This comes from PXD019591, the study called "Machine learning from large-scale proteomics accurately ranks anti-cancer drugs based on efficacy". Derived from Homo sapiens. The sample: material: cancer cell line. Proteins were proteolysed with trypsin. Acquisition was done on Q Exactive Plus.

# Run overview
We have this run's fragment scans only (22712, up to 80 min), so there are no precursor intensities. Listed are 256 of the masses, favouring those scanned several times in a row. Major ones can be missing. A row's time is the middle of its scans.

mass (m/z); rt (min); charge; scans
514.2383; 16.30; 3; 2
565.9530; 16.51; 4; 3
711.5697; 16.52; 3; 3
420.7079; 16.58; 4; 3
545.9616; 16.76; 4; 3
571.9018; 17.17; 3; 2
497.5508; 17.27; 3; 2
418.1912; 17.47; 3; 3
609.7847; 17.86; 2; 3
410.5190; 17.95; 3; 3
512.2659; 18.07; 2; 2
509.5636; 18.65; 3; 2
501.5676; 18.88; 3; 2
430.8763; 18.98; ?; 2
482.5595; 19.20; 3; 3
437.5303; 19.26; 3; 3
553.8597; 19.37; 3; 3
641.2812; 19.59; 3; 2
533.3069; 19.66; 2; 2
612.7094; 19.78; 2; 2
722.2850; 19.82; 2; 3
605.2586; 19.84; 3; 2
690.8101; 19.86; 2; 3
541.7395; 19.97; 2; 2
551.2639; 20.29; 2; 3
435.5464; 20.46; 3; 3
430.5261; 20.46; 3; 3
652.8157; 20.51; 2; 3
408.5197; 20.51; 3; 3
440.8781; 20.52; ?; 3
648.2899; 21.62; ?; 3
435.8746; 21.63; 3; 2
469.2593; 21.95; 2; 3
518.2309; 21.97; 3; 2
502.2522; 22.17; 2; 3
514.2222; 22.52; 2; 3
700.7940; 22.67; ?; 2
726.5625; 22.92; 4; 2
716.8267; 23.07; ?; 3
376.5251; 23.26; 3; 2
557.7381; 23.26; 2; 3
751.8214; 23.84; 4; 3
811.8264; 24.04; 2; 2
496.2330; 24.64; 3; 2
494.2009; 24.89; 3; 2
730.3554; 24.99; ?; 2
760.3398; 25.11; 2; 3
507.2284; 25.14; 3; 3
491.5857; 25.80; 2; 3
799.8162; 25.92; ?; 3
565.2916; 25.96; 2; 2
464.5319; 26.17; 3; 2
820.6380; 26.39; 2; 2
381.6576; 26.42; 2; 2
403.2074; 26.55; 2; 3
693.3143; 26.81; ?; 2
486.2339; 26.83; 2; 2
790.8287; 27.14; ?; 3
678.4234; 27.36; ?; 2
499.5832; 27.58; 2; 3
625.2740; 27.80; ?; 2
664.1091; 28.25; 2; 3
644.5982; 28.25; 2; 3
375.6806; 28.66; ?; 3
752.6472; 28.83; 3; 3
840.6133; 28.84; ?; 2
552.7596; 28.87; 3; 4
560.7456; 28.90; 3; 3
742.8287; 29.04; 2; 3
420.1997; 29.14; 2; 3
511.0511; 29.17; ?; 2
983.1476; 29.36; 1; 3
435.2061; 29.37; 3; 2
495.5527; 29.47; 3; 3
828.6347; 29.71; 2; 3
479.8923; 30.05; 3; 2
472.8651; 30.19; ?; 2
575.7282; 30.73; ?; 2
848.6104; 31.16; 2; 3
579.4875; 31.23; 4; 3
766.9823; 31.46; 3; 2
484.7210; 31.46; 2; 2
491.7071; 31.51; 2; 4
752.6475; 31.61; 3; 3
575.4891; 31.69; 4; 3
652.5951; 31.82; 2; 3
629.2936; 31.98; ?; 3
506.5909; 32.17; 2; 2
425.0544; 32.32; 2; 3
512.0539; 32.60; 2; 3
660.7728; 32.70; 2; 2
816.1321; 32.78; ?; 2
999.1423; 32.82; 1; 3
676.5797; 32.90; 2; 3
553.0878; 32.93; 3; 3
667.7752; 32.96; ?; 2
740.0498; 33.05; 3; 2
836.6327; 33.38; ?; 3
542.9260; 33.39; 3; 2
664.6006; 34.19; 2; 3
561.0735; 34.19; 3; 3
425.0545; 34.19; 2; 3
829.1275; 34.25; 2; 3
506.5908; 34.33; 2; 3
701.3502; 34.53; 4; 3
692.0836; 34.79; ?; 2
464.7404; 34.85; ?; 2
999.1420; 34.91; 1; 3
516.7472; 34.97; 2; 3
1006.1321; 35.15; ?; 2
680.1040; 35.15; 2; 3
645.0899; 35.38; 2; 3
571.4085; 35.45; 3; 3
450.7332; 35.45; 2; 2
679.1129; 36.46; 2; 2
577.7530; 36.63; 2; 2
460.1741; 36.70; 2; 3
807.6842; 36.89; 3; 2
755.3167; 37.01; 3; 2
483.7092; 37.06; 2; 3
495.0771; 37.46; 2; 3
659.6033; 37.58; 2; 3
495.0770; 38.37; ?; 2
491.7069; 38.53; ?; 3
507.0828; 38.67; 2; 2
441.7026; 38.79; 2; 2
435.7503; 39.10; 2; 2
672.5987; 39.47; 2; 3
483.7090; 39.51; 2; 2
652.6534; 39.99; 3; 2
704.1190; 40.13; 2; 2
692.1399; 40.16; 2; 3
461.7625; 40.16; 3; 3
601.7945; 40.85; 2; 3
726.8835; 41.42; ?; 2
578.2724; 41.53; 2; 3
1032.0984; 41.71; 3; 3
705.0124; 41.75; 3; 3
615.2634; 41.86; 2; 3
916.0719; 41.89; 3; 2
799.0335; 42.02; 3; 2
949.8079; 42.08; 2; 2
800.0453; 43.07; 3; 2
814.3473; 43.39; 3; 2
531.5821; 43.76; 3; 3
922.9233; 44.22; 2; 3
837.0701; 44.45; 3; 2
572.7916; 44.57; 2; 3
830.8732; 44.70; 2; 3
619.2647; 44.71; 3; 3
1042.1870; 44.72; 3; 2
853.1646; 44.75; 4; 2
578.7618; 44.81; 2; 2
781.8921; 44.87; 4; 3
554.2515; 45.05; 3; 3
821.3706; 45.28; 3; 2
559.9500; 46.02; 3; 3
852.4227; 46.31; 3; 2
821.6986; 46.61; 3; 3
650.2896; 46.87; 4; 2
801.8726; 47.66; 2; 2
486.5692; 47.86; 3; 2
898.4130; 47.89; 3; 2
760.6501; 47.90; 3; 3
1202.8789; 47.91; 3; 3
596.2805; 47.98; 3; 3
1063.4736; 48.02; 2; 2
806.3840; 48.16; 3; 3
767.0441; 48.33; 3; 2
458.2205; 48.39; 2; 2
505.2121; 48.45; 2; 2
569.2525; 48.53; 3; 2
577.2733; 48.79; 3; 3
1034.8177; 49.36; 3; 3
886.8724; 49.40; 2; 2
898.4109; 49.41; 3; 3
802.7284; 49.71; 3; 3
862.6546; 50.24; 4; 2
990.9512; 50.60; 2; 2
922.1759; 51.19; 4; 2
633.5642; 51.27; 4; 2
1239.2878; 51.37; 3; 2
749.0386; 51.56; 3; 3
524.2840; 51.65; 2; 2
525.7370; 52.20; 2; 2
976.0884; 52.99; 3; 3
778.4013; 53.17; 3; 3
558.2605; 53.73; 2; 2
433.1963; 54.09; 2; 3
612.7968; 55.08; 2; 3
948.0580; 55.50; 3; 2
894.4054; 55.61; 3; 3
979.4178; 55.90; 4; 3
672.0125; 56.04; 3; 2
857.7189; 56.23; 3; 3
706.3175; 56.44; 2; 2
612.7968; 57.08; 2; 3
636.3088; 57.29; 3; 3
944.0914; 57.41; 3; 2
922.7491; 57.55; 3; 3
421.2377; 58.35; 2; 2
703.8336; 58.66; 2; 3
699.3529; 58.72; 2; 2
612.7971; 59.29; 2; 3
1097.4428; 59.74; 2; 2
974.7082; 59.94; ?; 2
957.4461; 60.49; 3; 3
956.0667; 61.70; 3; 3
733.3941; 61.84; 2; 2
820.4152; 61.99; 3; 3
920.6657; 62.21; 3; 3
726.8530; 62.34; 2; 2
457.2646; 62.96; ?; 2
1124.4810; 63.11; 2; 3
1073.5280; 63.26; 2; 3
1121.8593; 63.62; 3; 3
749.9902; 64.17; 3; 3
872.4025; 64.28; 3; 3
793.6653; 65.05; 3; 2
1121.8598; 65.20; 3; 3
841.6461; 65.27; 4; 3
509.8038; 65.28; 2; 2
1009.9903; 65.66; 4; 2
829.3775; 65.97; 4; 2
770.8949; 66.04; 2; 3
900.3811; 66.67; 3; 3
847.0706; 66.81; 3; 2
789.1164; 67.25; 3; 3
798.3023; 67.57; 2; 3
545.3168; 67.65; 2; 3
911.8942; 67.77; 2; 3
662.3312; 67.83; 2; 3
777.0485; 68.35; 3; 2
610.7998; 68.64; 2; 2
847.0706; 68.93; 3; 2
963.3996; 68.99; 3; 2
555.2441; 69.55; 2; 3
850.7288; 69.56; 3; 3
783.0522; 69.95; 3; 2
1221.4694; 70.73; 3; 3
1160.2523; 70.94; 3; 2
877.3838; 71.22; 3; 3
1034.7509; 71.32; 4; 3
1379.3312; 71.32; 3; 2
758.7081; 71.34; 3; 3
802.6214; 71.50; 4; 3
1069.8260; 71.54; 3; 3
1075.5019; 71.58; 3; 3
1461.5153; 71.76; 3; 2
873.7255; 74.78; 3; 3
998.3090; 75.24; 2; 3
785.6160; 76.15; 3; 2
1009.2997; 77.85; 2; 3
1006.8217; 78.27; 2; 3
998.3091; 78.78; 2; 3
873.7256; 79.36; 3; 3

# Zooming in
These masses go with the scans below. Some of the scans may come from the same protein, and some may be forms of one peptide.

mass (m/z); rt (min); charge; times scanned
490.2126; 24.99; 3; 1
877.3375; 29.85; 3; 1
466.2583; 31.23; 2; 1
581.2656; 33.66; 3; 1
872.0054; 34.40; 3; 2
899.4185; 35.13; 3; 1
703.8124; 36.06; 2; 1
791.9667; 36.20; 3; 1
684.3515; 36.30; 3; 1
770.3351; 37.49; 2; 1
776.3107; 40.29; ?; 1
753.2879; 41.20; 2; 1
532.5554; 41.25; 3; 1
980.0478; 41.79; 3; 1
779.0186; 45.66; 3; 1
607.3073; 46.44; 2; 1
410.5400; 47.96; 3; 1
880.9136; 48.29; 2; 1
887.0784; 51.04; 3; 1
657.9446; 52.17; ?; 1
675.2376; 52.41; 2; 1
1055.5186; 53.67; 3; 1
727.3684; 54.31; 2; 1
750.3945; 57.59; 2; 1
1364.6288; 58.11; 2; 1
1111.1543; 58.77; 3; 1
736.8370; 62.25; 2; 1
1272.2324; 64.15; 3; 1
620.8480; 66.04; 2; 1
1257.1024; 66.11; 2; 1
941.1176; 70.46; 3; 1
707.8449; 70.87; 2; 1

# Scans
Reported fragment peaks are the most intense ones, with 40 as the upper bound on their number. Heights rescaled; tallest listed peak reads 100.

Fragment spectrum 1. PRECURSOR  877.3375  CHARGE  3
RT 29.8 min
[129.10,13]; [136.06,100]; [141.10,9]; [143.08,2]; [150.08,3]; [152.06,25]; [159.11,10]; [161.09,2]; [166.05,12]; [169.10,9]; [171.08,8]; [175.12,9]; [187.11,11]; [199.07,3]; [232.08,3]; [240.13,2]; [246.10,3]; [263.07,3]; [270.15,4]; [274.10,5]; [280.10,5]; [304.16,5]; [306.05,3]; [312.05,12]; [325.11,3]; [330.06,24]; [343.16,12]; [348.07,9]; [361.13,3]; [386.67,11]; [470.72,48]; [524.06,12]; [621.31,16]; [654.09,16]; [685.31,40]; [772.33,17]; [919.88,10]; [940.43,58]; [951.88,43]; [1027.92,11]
Matched peaks:
m/z 159.11: a2
m/z 169.10: b2-H2O
m/z 175.12: y1
m/z 187.11: b2
m/z 270.15: b3-H2O
m/z 274.10: int TGD
m/z 304.16: y2
m/z 343.16: y5 2+
m/z 361.13: int STGD
m/z 386.67: y6 2+
m/z 470.72: y8 2+
m/z 621.31: y5-CH4SO
m/z 685.31: y5
m/z 772.33: y6
m/z 919.88: y17-CH4SO 2+
m/z 940.43: y8
m/z 951.88: y17 2+
Leading candidate: VSTGDTS(ph)PC(cam)GTEEDSSPASPM(ox)HER (likely); else VSTGDT(ph)SPC(cam)GTEEDSSPASPM(ox)HER (unlikely); else VST(ph)GDTSPC(cam)GTEEDSSPASPM(ox)HER (unlikely)

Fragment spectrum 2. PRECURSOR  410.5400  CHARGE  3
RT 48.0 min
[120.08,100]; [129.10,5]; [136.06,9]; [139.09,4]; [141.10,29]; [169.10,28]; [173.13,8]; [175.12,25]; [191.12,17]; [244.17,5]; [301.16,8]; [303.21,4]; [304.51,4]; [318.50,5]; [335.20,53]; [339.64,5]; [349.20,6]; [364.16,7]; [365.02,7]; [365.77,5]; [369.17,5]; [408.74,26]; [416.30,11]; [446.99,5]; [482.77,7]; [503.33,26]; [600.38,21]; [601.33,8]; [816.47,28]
Matched peaks:
m/z 120.08: immonium F
m/z 141.10: a2
m/z 169.10: b2
m/z 175.12: y1
m/z 303.21: y2
m/z 335.20: y6-H3PO4 2+
m/z 408.74: y7-H3PO4 2+
m/z 416.30: y3
m/z 503.33: y4
m/z 600.38: y5
m/z 816.47: y7-H3PO4
Leading candidate: PAFFS(ph)PSLKR (confident)

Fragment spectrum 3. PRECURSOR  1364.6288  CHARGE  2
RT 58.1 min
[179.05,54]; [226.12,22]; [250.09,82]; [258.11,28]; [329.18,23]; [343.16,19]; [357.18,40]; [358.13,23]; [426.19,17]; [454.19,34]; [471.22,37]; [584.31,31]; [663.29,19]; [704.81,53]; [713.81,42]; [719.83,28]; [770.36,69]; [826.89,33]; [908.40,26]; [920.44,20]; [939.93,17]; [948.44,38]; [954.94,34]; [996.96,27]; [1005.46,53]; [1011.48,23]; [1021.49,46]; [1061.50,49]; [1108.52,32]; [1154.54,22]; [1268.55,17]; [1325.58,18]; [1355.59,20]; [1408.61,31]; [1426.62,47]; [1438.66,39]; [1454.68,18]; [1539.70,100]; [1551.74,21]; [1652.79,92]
Matched peaks:
m/z 179.05: y1
m/z 226.12: int PGA
m/z 250.09: y2
m/z 258.11: int ADA
m/z 343.16: int DNI
m/z 357.18: int LQD
m/z 358.13: int QDN
m/z 471.22: int LQDN
m/z 704.81: b14-H2O 2+
m/z 713.81: b14 2+
m/z 770.36: b15 2+
m/z 826.89: b16 2+
m/z 908.40: b9
m/z 939.93: b18-NH3 2+
m/z 948.44: b18 2+
m/z 996.96: b19-NH3 2+
m/z 1005.46: b19 2+
m/z 1021.49: b10
m/z 1108.52: b11
m/z 1268.55: b12
m/z 1355.59: b13
m/z 1408.61: b14-H2O
m/z 1426.62: b14
m/z 1539.70: b15
m/z 1652.79: b16
Leading candidate: TPGAVNAC(cam)HLSC(cam)SALLQDNIADAVAC(cam) (probable)

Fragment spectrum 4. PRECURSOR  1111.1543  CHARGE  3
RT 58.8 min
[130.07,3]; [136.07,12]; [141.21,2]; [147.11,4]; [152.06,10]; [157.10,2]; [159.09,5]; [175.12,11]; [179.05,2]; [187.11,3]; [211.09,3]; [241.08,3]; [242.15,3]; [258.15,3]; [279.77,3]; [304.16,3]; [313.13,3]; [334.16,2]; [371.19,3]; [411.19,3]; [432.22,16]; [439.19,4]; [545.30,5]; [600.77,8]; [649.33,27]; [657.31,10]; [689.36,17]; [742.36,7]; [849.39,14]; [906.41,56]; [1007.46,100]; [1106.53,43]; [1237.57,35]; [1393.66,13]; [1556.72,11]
Matched peaks:
m/z 159.09: immonium W
m/z 175.12: y1
m/z 187.11: b2
m/z 242.15: int IQ
m/z 258.15: int VTG
m/z 304.16: y2
m/z 371.19: int IQE
m/z 411.19: a4
m/z 432.22: y3
m/z 439.19: b4
m/z 545.30: y4
m/z 649.33: b6
m/z 689.36: y6
m/z 849.39: y7
m/z 906.41: y8
m/z 1007.46: y9
m/z 1106.53: y10
m/z 1237.57: y11
m/z 1393.66: b14
m/z 1556.72: b15
Leading candidate: SVDHPLPGSSLSTDYGS(ph)WQMVTGC(cam)GSIQER (probable)

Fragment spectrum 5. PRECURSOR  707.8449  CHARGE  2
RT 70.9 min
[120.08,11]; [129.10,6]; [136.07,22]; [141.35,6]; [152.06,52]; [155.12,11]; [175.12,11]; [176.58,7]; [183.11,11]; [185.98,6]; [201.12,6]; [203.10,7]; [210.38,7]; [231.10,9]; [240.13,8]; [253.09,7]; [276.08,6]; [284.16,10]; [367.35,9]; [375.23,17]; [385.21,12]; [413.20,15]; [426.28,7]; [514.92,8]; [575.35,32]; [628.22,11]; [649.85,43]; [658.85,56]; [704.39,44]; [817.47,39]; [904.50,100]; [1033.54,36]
Matched peaks:
m/z 175.12: y1
m/z 183.11: b2-H3PO4
m/z 201.12: int SL
m/z 231.10: int TE
m/z 253.09: a2
m/z 284.16: b3-H3PO4
m/z 375.23: y3
m/z 413.20: b4-H3PO4
m/z 575.35: y5
m/z 658.85: prec-H3PO4 2+
m/z 704.39: y6
m/z 817.47: y7
m/z 904.50: y8
m/z 1033.54: y9
Leading candidate: S(ph)LTESLESILSR (likely); else SLT(ph)ESLESILSR (unlikely)

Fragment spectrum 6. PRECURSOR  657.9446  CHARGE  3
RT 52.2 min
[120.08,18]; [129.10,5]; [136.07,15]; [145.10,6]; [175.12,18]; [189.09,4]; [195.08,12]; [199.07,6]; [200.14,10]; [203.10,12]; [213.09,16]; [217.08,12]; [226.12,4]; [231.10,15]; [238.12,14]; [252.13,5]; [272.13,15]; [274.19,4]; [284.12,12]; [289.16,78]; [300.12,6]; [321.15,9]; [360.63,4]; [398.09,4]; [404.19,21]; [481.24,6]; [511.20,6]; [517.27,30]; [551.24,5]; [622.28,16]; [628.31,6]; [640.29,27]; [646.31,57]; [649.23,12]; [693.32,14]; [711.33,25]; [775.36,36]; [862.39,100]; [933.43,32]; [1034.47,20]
Matched peaks:
m/z 175.12: y1
m/z 189.09: int SE-CO
m/z 199.07: int SE-H2O
m/z 203.10: a2
m/z 213.09: b2-H2O
m/z 217.08: int SE
m/z 231.10: b2
m/z 272.13: y2-NH3
m/z 289.16: y2
m/z 300.12: b3-H3PO4
m/z 398.09: b3
m/z 404.19: y3
m/z 517.27: y4
m/z 628.31: y5-H2O
m/z 640.29: b7-H3PO4
m/z 646.31: y5
m/z 649.23: b6-H2O
m/z 711.33: b8-H3PO4
m/z 775.36: y6
m/z 862.39: y7
m/z 933.43: y8
m/z 1034.47: y9
Leading candidate: TES(ph)PATAAETASEELDNR (probable)

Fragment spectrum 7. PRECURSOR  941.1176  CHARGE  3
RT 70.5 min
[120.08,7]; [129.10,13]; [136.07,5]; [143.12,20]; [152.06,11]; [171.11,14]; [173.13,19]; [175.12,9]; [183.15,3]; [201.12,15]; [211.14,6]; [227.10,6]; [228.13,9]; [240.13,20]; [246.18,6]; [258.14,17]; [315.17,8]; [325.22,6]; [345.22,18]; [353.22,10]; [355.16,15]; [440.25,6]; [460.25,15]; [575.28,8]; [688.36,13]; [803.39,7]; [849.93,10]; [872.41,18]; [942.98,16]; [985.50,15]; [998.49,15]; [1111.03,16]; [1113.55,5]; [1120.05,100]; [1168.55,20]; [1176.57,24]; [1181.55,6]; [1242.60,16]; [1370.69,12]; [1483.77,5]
Matched peaks:
m/z 143.12: a2
m/z 171.11: b2
m/z 173.13: int IS-CO
m/z 175.12: y1
m/z 201.12: int IS
m/z 227.10: int PE
m/z 228.13: int LN
m/z 240.13: b3-H2O
m/z 258.14: b3
m/z 315.17: int SLN
m/z 345.22: y3
m/z 353.22: b4-H2O
m/z 355.16: int PEQ
m/z 460.25: y4
m/z 575.28: y5
m/z 688.36: y6
m/z 803.39: y7
m/z 849.93: y15-H3PO4 2+
m/z 872.41: y8-H3PO4
m/z 942.98: y16-H3PO4 2+
m/z 985.50: y9-H3PO4
m/z 1113.55: y10-H3PO4
m/z 1120.05: y19-H3PO4 2+
m/z 1181.55: b20 2+
m/z 1242.60: y11-H3PO4
m/z 1370.69: y12-H3PO4
m/z 1483.77: y13-H3PO4
Leading candidate: GISLNPEQWSQLKEQIS(ph)DIDDAVR (confident)

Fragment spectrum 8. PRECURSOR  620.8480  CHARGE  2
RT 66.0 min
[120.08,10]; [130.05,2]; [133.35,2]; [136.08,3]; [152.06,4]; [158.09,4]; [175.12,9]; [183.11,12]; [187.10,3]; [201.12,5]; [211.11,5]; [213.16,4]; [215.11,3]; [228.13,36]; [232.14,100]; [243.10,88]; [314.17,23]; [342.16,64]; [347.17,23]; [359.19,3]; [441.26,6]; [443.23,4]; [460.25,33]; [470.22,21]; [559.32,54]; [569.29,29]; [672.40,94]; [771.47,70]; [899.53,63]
Matched peaks:
m/z 158.09: y1-NH3
m/z 175.12: y1
m/z 213.16: int VL
m/z 215.11: y2-NH3
m/z 228.13: int VQ
m/z 232.14: y2
m/z 243.10: b2
m/z 314.17: a3
m/z 342.16: b3
m/z 347.17: y3
m/z 441.26: y8-H2O 2+
m/z 443.23: y4-NH3
m/z 460.25: y4
m/z 470.22: b4
m/z 559.32: y5
m/z 569.29: b5
m/z 672.40: y6
m/z 771.47: y7
m/z 899.53: y8
Leading candidate: (ac)-AEVQVLVLDGR (confident)

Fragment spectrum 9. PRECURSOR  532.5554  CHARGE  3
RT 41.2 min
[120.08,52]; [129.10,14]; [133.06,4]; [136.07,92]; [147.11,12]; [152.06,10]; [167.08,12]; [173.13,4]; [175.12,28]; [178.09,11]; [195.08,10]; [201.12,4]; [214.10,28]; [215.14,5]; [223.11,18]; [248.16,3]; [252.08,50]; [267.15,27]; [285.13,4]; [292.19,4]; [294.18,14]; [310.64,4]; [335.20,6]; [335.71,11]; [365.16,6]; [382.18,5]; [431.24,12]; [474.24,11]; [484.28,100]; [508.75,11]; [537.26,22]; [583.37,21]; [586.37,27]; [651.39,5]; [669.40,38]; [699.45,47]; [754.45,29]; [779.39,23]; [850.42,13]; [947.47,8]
Matched peaks:
m/z 120.08: immonium F
m/z 129.10: y1-H2O
m/z 136.07: immonium Y
m/z 147.11: y1
m/z 223.11: a2
m/z 294.18: y2
m/z 431.24: y3
m/z 474.24: y8 2+
m/z 508.75: y9-H3PO4 2+
m/z 537.26: y10-H3PO4 2+
m/z 850.42: y7
m/z 947.47: y8
Leading candidate: YSSSGS(ph)PANSFHFK (confident)

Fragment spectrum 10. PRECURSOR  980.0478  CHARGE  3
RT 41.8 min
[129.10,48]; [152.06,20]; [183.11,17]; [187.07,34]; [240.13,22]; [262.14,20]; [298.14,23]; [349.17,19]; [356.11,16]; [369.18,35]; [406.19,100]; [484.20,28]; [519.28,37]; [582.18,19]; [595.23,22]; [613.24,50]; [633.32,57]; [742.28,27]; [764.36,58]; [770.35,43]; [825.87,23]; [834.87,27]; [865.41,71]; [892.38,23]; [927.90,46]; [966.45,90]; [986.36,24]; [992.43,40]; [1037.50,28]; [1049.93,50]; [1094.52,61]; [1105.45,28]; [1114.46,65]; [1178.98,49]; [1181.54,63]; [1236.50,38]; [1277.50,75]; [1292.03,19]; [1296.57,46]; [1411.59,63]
Matched peaks:
m/z 129.10: y1-H2O
m/z 187.07: b2
m/z 262.14: y2
m/z 349.17: y3
m/z 369.18: b4-H3PO4
m/z 406.19: y4
m/z 484.20: b5-H3PO4
m/z 519.28: y5
m/z 582.18: b5
m/z 613.24: b6-H3PO4
m/z 633.32: y6
m/z 742.28: b7-H3PO4
m/z 764.36: y7
m/z 770.35: y15 2+
m/z 825.87: y16-H2O 2+
m/z 834.87: y16 2+
m/z 865.41: y8
m/z 892.38: y17 2+
m/z 927.90: y18 2+
m/z 966.45: y9
m/z 986.36: b9-H3PO4
m/z 992.43: y19 2+
m/z 1037.50: y10
m/z 1049.93: y20 2+
m/z 1094.52: y11
m/z 1105.45: y21-H2O 2+
m/z 1114.46: y21 2+
m/z 1178.98: y22 2+
m/z 1181.54: y12
m/z 1236.50: y23 2+
m/z 1296.57: y13
m/z 1411.59: y14
Leading candidate: ADVT(ph)DEEDEADEKDDSGATTMNIGSDK (confident)

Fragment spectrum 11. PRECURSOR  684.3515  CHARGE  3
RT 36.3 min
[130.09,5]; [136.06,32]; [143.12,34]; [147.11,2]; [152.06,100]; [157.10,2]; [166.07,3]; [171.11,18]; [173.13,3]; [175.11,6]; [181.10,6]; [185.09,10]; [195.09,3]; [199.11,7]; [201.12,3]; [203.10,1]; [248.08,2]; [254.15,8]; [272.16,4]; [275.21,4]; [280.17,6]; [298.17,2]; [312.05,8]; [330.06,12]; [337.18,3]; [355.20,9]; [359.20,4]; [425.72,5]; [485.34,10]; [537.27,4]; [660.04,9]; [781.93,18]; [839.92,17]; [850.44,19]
Matched peaks: no assignments
Leading candidate: unassigned

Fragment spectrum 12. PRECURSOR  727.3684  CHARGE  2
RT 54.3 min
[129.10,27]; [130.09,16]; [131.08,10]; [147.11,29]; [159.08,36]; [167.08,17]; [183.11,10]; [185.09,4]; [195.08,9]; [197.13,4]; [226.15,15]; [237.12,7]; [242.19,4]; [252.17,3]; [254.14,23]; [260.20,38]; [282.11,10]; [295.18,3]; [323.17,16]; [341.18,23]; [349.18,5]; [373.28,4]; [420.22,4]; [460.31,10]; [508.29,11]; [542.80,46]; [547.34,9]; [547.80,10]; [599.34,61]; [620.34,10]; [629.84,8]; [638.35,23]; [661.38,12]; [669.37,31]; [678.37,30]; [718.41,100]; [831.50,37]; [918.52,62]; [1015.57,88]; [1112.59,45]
Matched peaks:
m/z 129.10: y1-H2O
m/z 130.09: y1-NH3
m/z 131.08: a2
m/z 147.11: y1
m/z 167.08: int PS-H2O
m/z 185.09: int PS
m/z 242.19: y2-H2O
m/z 260.20: y2
m/z 341.18: b4-H3PO4
m/z 373.28: y3
m/z 460.31: y4
m/z 508.29: y10 2+
m/z 542.80: y11-H3PO4 2+
m/z 547.34: y5
m/z 599.34: y12-H3PO4 2+
m/z 638.35: b7-H3PO4
m/z 661.38: y6
m/z 678.37: prec-H3PO4 2+
m/z 718.41: y7
m/z 831.50: y8
m/z 918.52: y9
m/z 1015.57: y10
Leading candidate: GTLS(ph)PSLGNSSILK (confident)

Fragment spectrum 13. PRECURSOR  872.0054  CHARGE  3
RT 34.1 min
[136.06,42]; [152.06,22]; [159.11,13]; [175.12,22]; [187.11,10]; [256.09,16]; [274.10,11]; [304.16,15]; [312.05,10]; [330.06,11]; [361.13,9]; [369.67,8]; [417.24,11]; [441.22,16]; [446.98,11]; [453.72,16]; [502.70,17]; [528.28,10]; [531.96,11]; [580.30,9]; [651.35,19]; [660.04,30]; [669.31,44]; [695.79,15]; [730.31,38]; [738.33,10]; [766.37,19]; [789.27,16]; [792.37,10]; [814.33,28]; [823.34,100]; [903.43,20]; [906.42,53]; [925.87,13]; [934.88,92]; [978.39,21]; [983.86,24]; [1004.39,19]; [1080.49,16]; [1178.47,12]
Matched peaks:
m/z 159.11: a2
m/z 175.12: y1
m/z 187.11: b2
m/z 256.09: int TGD-H2O
m/z 274.10: int TGD
m/z 304.16: y2
m/z 361.13: int STGD
m/z 369.67: y6-H3PO4 2+
m/z 441.22: y3
m/z 453.72: y8-H3PO4 2+
m/z 502.70: y8 2+
m/z 669.31: y5
m/z 738.33: y6-H3PO4
m/z 906.42: y8-H3PO4
m/z 934.88: y17-H3PO4 2+
m/z 978.39: y18-H3PO4 2+
m/z 983.86: y17 2+
m/z 1004.39: y8
m/z 1080.49: y10-H3PO4
m/z 1178.47: y10
Leading candidate: VSTGDTSPC(cam)GTEEDSSPAS(ph)PMHER (probable)

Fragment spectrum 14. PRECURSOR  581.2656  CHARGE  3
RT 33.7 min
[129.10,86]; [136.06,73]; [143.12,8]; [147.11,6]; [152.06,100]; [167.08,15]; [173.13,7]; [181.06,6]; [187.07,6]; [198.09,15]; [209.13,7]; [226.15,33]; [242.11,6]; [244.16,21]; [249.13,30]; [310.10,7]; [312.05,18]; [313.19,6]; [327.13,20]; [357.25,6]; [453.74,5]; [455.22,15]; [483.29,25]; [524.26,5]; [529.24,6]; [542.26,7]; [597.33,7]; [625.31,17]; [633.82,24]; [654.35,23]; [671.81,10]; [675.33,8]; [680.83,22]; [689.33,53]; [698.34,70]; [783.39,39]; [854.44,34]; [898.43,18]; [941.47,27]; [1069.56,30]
Matched peaks:
m/z 209.13: b2-NH3
m/z 226.15: b2
m/z 242.11: int PSG
m/z 249.13: y2
m/z 313.19: b3
m/z 483.29: b5
m/z 597.33: b6
m/z 633.82: b13-H3PO4 2+
m/z 654.35: b7
m/z 698.34: b14-H3PO4 2+
m/z 783.39: b8
m/z 854.44: b9
m/z 941.47: b10
m/z 1069.56: b11
Leading candidate: KPSGLNGEASKS(ph)QEMV (probable); else KPSGLNGEAS(ph)KSQEMV (unlikely)

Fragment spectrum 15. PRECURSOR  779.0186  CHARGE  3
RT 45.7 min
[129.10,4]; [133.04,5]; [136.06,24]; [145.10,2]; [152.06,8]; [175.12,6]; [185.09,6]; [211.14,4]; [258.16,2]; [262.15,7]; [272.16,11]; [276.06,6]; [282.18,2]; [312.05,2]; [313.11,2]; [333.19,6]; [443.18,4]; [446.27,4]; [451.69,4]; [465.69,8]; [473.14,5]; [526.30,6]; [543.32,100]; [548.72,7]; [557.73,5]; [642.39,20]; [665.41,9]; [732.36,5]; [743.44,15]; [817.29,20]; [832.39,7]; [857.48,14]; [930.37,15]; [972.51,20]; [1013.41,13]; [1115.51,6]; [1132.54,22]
Matched peaks:
m/z 133.04: immonium C(cam)
m/z 175.12: y1
m/z 211.14: int PL
m/z 258.16: b2
m/z 262.15: y2
m/z 272.16: y5 2+
m/z 276.06: int C(cam)D
m/z 282.18: int PLA
m/z 333.19: y3
m/z 446.27: y4
m/z 465.69: b7 2+
m/z 526.30: y5-NH3
m/z 543.32: y5
m/z 557.73: b9-H2O 2+
m/z 642.39: y6
m/z 743.44: y7
m/z 817.29: b6
m/z 832.39: b7-H3PO4
m/z 857.48: y8
m/z 930.37: b7
m/z 972.51: y9
m/z 1013.41: b8-H2O
m/z 1115.51: y10-NH3
m/z 1132.54: y10
Leading candidate: TRS(ph)YDNLTTAC(cam)DNTVPLASR (likely); else TRSY(ph)DNLTTAC(cam)DNTVPLASR (unlikely)

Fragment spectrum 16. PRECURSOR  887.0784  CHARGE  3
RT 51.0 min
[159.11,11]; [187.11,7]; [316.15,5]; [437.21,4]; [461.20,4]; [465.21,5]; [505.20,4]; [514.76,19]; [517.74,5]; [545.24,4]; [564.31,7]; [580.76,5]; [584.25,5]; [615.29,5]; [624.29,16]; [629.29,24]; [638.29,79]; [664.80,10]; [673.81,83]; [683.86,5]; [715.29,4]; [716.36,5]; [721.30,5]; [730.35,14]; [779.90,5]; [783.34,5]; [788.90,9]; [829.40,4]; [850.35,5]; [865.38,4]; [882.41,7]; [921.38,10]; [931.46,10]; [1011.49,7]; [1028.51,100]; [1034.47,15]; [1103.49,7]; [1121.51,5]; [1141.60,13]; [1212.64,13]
Matched peaks: no assignments
Leading candidate: unassigned

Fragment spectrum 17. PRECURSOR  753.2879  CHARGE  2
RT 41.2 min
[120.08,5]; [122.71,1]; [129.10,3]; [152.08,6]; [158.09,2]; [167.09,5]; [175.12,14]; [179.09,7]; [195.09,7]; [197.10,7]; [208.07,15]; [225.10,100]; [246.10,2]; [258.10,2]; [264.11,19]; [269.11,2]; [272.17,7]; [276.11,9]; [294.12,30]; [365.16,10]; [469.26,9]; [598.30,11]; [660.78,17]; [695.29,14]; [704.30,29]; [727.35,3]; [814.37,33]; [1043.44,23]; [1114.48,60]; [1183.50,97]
Matched peaks:
m/z 120.08: immonium F
m/z 158.09: y1-NH3
m/z 175.12: y1
m/z 197.10: a2
m/z 225.10: b2
m/z 294.12: b3-H3PO4
m/z 365.16: b4-H3PO4
m/z 469.26: y3
m/z 598.30: y4
m/z 660.78: y11-H3PO4 2+
m/z 704.30: prec-H3PO4 2+
m/z 727.35: y5
m/z 814.37: y6
m/z 1043.44: y8
m/z 1114.48: y9
m/z 1183.50: y10-H3PO4
Leading candidate: SHS(ph)ANDSEEFFR (confident)

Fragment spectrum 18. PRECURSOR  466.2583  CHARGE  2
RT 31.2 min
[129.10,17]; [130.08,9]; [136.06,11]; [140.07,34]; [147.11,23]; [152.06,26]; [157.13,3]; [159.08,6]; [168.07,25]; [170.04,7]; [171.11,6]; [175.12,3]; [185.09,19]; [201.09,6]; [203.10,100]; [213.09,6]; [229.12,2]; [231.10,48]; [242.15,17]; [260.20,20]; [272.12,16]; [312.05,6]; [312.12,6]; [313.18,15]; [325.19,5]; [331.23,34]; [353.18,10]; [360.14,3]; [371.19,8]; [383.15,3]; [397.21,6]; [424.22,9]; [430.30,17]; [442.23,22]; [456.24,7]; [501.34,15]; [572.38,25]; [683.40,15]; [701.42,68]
Matched peaks: no assignments
Leading candidate: unassigned

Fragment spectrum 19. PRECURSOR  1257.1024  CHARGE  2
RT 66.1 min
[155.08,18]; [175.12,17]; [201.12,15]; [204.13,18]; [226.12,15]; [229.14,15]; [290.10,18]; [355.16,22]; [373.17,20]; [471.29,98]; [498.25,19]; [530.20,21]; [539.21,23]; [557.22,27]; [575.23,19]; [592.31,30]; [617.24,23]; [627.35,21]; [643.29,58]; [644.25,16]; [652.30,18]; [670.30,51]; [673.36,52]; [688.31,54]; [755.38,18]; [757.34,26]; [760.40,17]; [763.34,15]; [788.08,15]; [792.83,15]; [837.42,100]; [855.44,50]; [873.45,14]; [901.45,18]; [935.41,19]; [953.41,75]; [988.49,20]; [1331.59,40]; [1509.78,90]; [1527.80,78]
Matched peaks:
m/z 155.08: int PG
m/z 201.12: int LS
m/z 204.13: y2
m/z 290.10: int DSS
m/z 355.16: b4-H2O
m/z 373.17: b4
m/z 471.29: y5
m/z 557.22: b6-H2O
m/z 575.23: b6
m/z 670.30: b7-H2O
m/z 688.31: b7
m/z 855.44: y9-H3PO4
m/z 935.41: y9-H2O
m/z 953.41: y9
m/z 1527.80: y17-H3PO4
Leading candidate: LGDSSDLLSPGGPGPPLPMSS(ph)PGLGK (likely); else LGDSSDLLSPGGPGPPLPMS(ph)SPGLGK (unlikely)

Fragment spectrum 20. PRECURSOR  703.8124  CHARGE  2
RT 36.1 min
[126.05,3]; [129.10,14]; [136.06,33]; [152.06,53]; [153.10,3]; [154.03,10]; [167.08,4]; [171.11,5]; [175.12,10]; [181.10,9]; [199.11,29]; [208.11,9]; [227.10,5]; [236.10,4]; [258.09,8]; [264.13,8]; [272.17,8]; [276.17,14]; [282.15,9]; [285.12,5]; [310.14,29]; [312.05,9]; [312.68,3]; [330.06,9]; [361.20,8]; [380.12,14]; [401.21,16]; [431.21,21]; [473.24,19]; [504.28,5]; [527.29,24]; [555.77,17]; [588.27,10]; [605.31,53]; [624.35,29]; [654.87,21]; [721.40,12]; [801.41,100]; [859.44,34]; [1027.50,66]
Matched peaks:
m/z 171.11: a2
m/z 175.12: y1
m/z 181.10: b2-H2O
m/z 199.11: b2
m/z 276.17: y2
m/z 282.15: b3-H3PO4
m/z 380.12: b3
m/z 401.21: y7 2+
m/z 504.28: y4
m/z 555.77: y10-H3PO4 2+
m/z 801.41: y7
m/z 1027.50: y9
Leading candidate: TPT(ph)PEPAEVETR (probable)

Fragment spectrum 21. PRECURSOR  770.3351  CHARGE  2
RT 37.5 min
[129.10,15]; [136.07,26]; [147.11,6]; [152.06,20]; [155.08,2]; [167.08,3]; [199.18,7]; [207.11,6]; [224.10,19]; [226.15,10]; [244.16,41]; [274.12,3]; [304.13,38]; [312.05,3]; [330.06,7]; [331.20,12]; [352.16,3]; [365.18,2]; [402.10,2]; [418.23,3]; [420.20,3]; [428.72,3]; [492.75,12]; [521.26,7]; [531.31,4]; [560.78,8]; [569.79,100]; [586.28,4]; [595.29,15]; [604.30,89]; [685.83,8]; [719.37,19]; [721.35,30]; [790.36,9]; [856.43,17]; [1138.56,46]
Matched peaks:
m/z 129.10: y1-H2O
m/z 147.11: y1
m/z 155.08: int PG
m/z 207.11: a2
m/z 226.15: y2-H2O
m/z 244.16: y2
m/z 304.13: b3-H3PO4
m/z 331.20: y3
m/z 402.10: b3
m/z 418.23: y4
m/z 420.20: int PGGAH
m/z 428.72: y8 2+
m/z 492.75: y10 2+
m/z 521.26: y11 2+
m/z 531.31: y5
m/z 560.78: y12-H2O 2+
m/z 569.79: y12 2+
m/z 604.30: y13-H3PO4 2+
m/z 685.83: y14-H3PO4 2+
m/z 719.37: y7
m/z 721.35: prec-H3PO4 2+
m/z 856.43: y8
m/z 1138.56: y12
Leading candidate: AYS(ph)PGGAHGMLSSPK (confident)

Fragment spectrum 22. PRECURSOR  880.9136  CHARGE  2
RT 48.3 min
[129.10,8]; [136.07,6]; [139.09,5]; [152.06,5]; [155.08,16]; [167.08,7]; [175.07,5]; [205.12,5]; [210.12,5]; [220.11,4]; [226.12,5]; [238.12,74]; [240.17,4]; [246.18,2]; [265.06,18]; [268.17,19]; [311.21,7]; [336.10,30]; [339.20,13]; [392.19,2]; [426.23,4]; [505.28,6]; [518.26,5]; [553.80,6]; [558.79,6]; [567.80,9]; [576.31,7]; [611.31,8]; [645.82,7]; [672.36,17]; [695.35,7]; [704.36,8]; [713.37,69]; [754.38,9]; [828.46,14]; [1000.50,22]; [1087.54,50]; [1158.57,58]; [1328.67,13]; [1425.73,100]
Matched peaks:
m/z 155.08: int PG
m/z 167.08: b2-H3PO4
m/z 175.07: int SS
m/z 205.12: y2
m/z 226.12: int APG
m/z 238.12: b3-H3PO4
m/z 265.06: b2
m/z 268.17: int PGL
m/z 336.10: b3
m/z 339.20: int APGL
m/z 392.19: b5-H3PO4
m/z 505.28: b6-H3PO4
m/z 576.31: b7-H3PO4
m/z 672.36: y7
m/z 704.36: y15-H2O 2+
m/z 713.37: y15 2+
m/z 828.46: y8
m/z 1000.50: y10
m/z 1087.54: y11
m/z 1158.57: y12
m/z 1328.67: y14
m/z 1425.73: y15
Leading candidate: S(ph)PAPGLASGDRPPSVSSV (confident)

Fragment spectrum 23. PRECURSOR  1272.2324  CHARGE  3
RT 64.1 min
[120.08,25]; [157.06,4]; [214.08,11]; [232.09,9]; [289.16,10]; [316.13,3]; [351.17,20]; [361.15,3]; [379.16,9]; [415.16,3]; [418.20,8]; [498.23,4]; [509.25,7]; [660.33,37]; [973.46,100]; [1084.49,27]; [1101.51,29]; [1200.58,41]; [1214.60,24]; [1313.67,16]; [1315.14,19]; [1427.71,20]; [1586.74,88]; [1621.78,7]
Matched peaks:
m/z 120.08: immonium F
m/z 157.06: b2-H2O
m/z 214.08: b3-H2O
m/z 232.09: b3
m/z 289.16: y2
m/z 351.17: a4
m/z 361.15: b4-H2O
m/z 379.16: b4
m/z 418.20: y3
m/z 660.33: y5
m/z 973.46: y8
m/z 1084.49: y9-NH3
m/z 1101.51: y9
m/z 1200.58: y10
m/z 1214.60: y21 2+
m/z 1313.67: y11
m/z 1427.71: y12
m/z 1621.78: y14
Leading candidate: SSGFFSS(ph)FEESDIENHLISGHNIVQPTDIEENR (unlikely); else SSGFFS(ph)SFEESDIENHLISGHNIVQPTDIEENR (unlikely); else SSGFFSSFEES(ph)DIENHLISGHNIVQPTDIEENR (unlikely)

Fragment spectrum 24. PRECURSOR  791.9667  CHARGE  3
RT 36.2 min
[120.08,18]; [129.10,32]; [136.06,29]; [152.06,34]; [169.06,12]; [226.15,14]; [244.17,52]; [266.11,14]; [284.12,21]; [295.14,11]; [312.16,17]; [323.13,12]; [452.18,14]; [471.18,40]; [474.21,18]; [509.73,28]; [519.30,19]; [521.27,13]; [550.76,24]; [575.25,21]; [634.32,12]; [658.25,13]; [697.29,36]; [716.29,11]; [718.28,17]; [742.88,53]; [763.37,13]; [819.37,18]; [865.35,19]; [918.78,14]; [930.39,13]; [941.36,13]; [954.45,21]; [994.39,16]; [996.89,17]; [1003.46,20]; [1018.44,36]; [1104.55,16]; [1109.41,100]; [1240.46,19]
Matched peaks:
m/z 120.08: immonium F
m/z 129.10: y1-H2O
m/z 226.15: y2-H2O
m/z 244.17: y2
m/z 266.11: b3-H2O
m/z 284.12: b3
m/z 323.13: b4-H2O
m/z 452.18: b5-H2O
m/z 474.21: y8-H3PO4 2+
m/z 509.73: y9-H3PO4 2+
m/z 519.30: y4
m/z 575.25: y10-H3PO4 2+
m/z 634.32: y5
m/z 697.29: y12-H3PO4 2+
m/z 718.28: b7-H2O
m/z 763.37: y6
m/z 865.35: b8-H2O
m/z 994.39: b9-H2O
m/z 996.89: y17-H3PO4 2+
m/z 1018.44: y9-H3PO4
m/z 1109.41: b10-H2O
m/z 1240.46: b11-H2O
Leading candidate: EGPGEEHFEDMAS(ph)DEDM(ox)KPK (probable)

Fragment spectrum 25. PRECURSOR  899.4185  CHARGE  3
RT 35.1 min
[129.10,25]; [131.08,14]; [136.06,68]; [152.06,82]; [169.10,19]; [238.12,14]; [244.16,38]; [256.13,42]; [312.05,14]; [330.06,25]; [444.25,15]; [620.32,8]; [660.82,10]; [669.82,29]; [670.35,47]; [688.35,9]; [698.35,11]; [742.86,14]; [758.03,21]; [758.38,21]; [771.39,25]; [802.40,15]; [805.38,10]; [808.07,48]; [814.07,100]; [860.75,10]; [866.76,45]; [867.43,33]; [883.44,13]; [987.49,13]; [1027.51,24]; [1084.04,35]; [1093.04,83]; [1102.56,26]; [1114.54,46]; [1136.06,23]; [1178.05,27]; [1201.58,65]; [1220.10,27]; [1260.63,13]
Matched peaks:
m/z 131.08: a2
m/z 169.10: int AP
m/z 238.12: b3-H2O
m/z 256.13: b3
m/z 444.25: y4-H3PO4
m/z 669.82: y13-H3PO4 2+
m/z 670.35: y6-H3PO4
m/z 742.86: b16 2+
m/z 866.76: prec-H3PO4 3+
m/z 883.44: y18-H3PO4 2+
m/z 987.49: y20-H3PO4 2+
m/z 1027.51: y10-H3PO4
m/z 1093.04: y22-H3PO4 2+
m/z 1102.56: b12
m/z 1114.54: y11-H3PO4
m/z 1201.58: y12-H3PO4
m/z 1260.63: b14
Leading candidate: SAPASPNHAGVLSAHSSGAQTPESLS(ph)R (possible); else SAPASPNHAGVLSAHSSGAQTPES(ph)LSR (possible)

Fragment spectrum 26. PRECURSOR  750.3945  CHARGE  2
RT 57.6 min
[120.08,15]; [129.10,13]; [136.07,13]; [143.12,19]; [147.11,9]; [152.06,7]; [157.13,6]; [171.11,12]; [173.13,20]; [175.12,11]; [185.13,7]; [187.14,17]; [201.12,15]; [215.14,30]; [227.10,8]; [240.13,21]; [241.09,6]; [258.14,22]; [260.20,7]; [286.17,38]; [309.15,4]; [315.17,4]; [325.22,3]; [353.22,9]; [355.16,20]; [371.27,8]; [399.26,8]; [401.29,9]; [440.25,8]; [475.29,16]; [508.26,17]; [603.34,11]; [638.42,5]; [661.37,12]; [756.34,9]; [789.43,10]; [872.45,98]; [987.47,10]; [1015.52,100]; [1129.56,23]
Matched peaks:
m/z 129.10: y1-H2O
m/z 143.12: a2
m/z 147.11: y1
m/z 171.11: b2
m/z 173.13: int IS-CO
m/z 201.12: int IS
m/z 227.10: int PE
m/z 240.13: b3-H2O
m/z 258.14: b3
m/z 260.20: y2
m/z 315.17: int SLN
m/z 353.22: b4-H2O
m/z 355.16: int PEQ
m/z 475.29: y4
m/z 508.26: y8 2+
m/z 661.37: y5
m/z 789.43: y6
m/z 1015.52: y8
m/z 1129.56: y9
Leading candidate: GISLNPEQWSQLK (confident)

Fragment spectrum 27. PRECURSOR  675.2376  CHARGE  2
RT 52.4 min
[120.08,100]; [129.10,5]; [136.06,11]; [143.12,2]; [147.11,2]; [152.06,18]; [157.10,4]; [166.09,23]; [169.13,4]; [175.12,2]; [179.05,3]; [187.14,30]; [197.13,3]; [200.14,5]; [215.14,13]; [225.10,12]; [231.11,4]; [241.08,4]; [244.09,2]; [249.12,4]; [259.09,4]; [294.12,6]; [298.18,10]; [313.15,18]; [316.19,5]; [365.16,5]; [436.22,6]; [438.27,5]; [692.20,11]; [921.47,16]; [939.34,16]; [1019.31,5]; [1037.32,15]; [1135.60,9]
Matched peaks:
m/z 120.08: immonium F
m/z 166.09: y1
m/z 225.10: b2
m/z 241.08: int EE-H2O
m/z 259.09: int EE
m/z 294.12: b3-H3PO4
m/z 313.15: y2
m/z 365.16: b4-H3PO4
m/z 692.20: b6
m/z 939.34: b9-H3PO4
m/z 1019.31: b9-H2O
m/z 1037.32: b9
Leading candidate: SHS(ph)ANDSEEFF (probable)

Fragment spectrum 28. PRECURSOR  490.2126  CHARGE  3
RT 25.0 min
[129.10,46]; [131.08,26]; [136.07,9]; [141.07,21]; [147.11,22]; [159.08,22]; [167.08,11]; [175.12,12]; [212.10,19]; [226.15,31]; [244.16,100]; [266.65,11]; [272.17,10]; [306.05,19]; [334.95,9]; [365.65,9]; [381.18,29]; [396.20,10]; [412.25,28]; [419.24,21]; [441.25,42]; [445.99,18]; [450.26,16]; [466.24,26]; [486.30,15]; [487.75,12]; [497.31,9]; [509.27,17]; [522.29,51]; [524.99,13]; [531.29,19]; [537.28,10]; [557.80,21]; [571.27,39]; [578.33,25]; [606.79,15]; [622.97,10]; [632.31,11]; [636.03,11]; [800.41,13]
Matched peaks:
m/z 129.10: y1-H2O
m/z 131.08: a2
m/z 141.07: b2-H2O
m/z 147.11: y1
m/z 159.08: b2
m/z 212.10: b3-H2O
m/z 226.15: y2-H2O
m/z 244.16: y2
m/z 412.25: y4
m/z 571.27: y10-H3PO4 2+
m/z 578.33: y6-H3PO4
m/z 606.79: y11-H3PO4 2+
Leading candidate: ASAPERT(ph)PS(ph)PAPK (probable)

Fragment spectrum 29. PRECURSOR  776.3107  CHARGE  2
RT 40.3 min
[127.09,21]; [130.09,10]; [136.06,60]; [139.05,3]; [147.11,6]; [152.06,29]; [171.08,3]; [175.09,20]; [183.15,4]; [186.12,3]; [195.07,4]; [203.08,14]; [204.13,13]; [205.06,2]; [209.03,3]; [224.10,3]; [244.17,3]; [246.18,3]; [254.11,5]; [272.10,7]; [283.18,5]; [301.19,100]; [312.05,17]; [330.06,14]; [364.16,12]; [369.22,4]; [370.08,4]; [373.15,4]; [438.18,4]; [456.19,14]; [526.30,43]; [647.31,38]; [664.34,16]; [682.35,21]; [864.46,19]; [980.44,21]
Matched peaks:
m/z 130.09: y1-NH3
m/z 147.11: y1
m/z 175.09: a2
m/z 186.12: y2-H2O
m/z 203.08: b2
m/z 204.13: y2
m/z 272.10: b3-H3PO4
m/z 283.18: y3-H2O
m/z 301.19: y3
m/z 370.08: b3
m/z 373.15: b4-H3PO4
m/z 526.30: y5
m/z 682.35: y7-H3PO4
m/z 980.44: y9
Leading candidate: AMS(ph)TTSISS(ph)PQPGK (likely); else AMS(ph)TTSIS(ph)SPQPGK (unlikely)

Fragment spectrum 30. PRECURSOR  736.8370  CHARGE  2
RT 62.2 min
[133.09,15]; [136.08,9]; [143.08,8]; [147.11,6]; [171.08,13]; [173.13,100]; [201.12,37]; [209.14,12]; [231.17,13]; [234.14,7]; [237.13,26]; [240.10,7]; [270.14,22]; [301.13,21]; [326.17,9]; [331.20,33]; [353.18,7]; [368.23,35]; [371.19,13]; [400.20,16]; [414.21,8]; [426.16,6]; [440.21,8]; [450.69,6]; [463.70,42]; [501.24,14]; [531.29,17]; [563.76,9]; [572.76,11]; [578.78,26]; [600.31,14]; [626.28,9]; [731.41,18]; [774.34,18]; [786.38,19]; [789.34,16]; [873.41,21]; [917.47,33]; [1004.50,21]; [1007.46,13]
Matched peaks:
m/z 136.08: immonium Y
m/z 173.13: a2
m/z 201.12: b2
m/z 209.14: int HV-CO
m/z 231.17: y2
m/z 237.13: int HV
m/z 270.14: b3-H3PO4
m/z 301.13: int YH
m/z 368.23: y3
m/z 371.19: b4-H3PO4
m/z 400.20: int YHV
m/z 414.21: int LYH
m/z 501.24: int SLYH
m/z 531.29: y4
m/z 572.76: b11-H3PO4 2+
m/z 731.41: y6
m/z 917.47: y8
m/z 1004.50: y9
m/z 1007.46: b10-H3PO4
Leading candidate: SLS(ph)TSGESLYHVL (probable); else SLST(ph)SGESLYHVL (unlikely)

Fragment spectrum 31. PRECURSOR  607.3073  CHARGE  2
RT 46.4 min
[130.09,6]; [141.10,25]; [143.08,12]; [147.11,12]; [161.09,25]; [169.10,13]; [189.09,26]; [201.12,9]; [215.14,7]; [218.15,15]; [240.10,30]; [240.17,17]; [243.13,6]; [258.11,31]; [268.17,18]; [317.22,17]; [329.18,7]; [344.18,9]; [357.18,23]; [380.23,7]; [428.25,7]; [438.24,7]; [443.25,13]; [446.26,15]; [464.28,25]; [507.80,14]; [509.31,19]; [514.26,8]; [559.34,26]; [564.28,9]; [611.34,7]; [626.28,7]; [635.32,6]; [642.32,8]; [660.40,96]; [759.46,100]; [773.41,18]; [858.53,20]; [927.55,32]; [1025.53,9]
Matched peaks:
m/z 130.09: y1-NH3
m/z 147.11: y1
m/z 161.09: a2
m/z 189.09: b2
m/z 201.12: y2-NH3
m/z 215.14: int TL
m/z 218.15: y2
m/z 243.13: int LE
m/z 258.11: b3-H3PO4
m/z 317.22: y3
m/z 344.18: int TLE
m/z 357.18: b4-H3PO4
m/z 380.23: y7 2+
m/z 428.25: y4-H2O
m/z 443.25: int VTLE
m/z 446.26: y4
m/z 464.28: y9-H3PO4 2+
m/z 507.80: y10-H3PO4 2+
m/z 559.34: y5
m/z 759.46: y7
m/z 858.53: y8
m/z 927.55: y9-H3PO4
m/z 1025.53: y9
Leading candidate: TSS(ph)VVTLEVAK (confident)

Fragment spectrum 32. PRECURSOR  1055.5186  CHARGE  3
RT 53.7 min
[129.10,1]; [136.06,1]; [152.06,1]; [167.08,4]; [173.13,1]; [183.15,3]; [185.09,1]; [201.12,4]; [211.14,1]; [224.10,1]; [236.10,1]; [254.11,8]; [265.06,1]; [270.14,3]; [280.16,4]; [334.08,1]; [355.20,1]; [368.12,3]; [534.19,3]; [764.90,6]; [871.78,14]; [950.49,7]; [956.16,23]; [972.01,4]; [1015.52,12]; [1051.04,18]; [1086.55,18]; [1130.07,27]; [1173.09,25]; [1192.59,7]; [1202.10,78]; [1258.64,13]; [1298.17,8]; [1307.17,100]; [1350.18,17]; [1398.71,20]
Matched peaks:
m/z 167.08: int PS-H2O
m/z 173.13: a2
m/z 183.15: int PL-CO
m/z 185.09: int PS
m/z 201.12: b2
m/z 211.14: int PL
m/z 265.06: int S(ph)P
m/z 270.14: b3-H3PO4
m/z 355.20: int SPLG
m/z 368.12: b3
m/z 534.19: b5-H2O
m/z 764.90: y14 2+
m/z 972.01: y18 2+
m/z 1015.52: y19 2+
m/z 1051.04: y20 2+
m/z 1086.55: y21 2+
m/z 1130.07: y22 2+
m/z 1202.10: y24 2+
m/z 1258.64: y25 2+
m/z 1298.17: y26-H2O 2+
m/z 1307.17: y26 2+
Leading candidate: SLS(ph)PSPLGSSAASTALERPSFLSQTGHGVSR (probable)

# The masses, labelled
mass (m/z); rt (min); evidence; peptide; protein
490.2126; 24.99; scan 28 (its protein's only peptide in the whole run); ASAPERT(ph)PS(ph)PAPK; NSUN5P2 (or a close relative) (rests on one peptide)
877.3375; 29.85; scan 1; VSTGDTS(ph)PC(cam)GTEEDSSPASPM(ox)HER (site uncertain); KIAA0930
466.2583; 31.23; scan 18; unassigned; -
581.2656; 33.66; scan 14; KPSGLNGEASKS(ph)QEMV (site uncertain); CD44
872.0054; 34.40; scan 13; VSTGDTSPC(cam)GTEEDSSPAS(ph)PMHER; KIAA0930
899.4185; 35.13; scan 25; SAPASPNHAGVLSAHSSGAQTPESLS(ph)R (site uncertain); FOXK2
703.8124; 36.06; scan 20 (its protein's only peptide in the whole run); TPT(ph)PEPAEVETR; NRBP1 (rests on one peptide)
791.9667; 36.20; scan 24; EGPGEEHFEDMAS(ph)DEDM(ox)KPK; ARID3A
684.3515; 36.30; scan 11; unassigned; -
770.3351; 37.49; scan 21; AYS(ph)PGGAHGMLSSPK; ARID3A
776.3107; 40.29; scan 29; AMS(ph)TTSISS(ph)PQPGK (site uncertain); DBNL
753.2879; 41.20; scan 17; SHS(ph)ANDSEEFFR; KIAA0930
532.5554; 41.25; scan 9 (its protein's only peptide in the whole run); YSSSGS(ph)PANSFHFK; EEF2K (rests on one peptide)
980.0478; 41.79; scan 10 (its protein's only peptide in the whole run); ADVT(ph)DEEDEADEKDDSGATTMNIGSDK; CCDC43 (rests on one peptide)
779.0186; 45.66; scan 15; TRS(ph)YDNLTTAC(cam)DNTVPLASR (site uncertain); MTMR3
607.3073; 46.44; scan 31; TSS(ph)VVTLEVAK; AFDN
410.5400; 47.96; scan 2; PAFFS(ph)PSLKR; KIAA0930
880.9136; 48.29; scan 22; S(ph)PAPGLASGDRPPSVSSV; NCOR2
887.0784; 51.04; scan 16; unassigned; -
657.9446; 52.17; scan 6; TES(ph)PATAAETASEELDNR; SMC4
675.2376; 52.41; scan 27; SHS(ph)ANDSEEFF; KIAA0930
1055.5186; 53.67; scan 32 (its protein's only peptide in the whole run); SLS(ph)PSPLGSSAASTALERPSFLSQTGHGVSR; FCHO1 (rests on one peptide)
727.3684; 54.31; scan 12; GTLS(ph)PSLGNSSILK; NUP153
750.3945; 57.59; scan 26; GISLNPEQWSQLK; SUB1
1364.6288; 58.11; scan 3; TPGAVNAC(cam)HLSC(cam)SALLQDNIADAVAC(cam); LYZ
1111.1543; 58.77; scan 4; SVDHPLPGSSLSTDYGS(ph)WQMVTGC(cam)GSIQER; MTMR14
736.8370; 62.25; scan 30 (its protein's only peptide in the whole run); SLS(ph)TSGESLYHVL (site uncertain); DNAJC5 (rests on one peptide)
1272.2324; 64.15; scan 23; SSGFFSS(ph)FEESDIENHLISGHNIVQPTDIEENR (site uncertain); TBC1D1
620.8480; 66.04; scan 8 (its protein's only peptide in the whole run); (ac)-AEVQVLVLDGR; RPL13A (rests on one peptide)
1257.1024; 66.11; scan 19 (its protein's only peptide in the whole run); LGDSSDLLSPGGPGPPLPMSS(ph)PGLGK (site uncertain); RASGRP4 (rests on one peptide)
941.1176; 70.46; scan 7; GISLNPEQWSQLKEQIS(ph)DIDDAVR; SUB1
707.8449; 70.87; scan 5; S(ph)LTESLESILSR (site uncertain); TBC1D1

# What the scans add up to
- Scans 1, 2, 13, 17 and 27: 4 peptides of Uncharacterized protein KIAA0930 (KIAA0930, Q6ICG6). These scans cover residues 261-284, 300-309 and 322-333 of its 404 residues.
- Scans 5 and 23: 2 peptides of TBC1 domain family member 1 (TBC1D1, Q86TI0). These scans cover residues 257-289 and 503-514 of its 1168 residues.
- Scans 7 and 26: 2 peptides of Activated RNA polymerase II transcriptional coactivator p15 (SUB1, P53999). These scans cover residues 102-125 of its 127 residues.
- Scans 21 and 24: 2 peptides of AT-rich interactive domain-containing protein 3A (ARID3A, Q99856). These scans cover residues 107-126 and 360-374 of its 593 residues.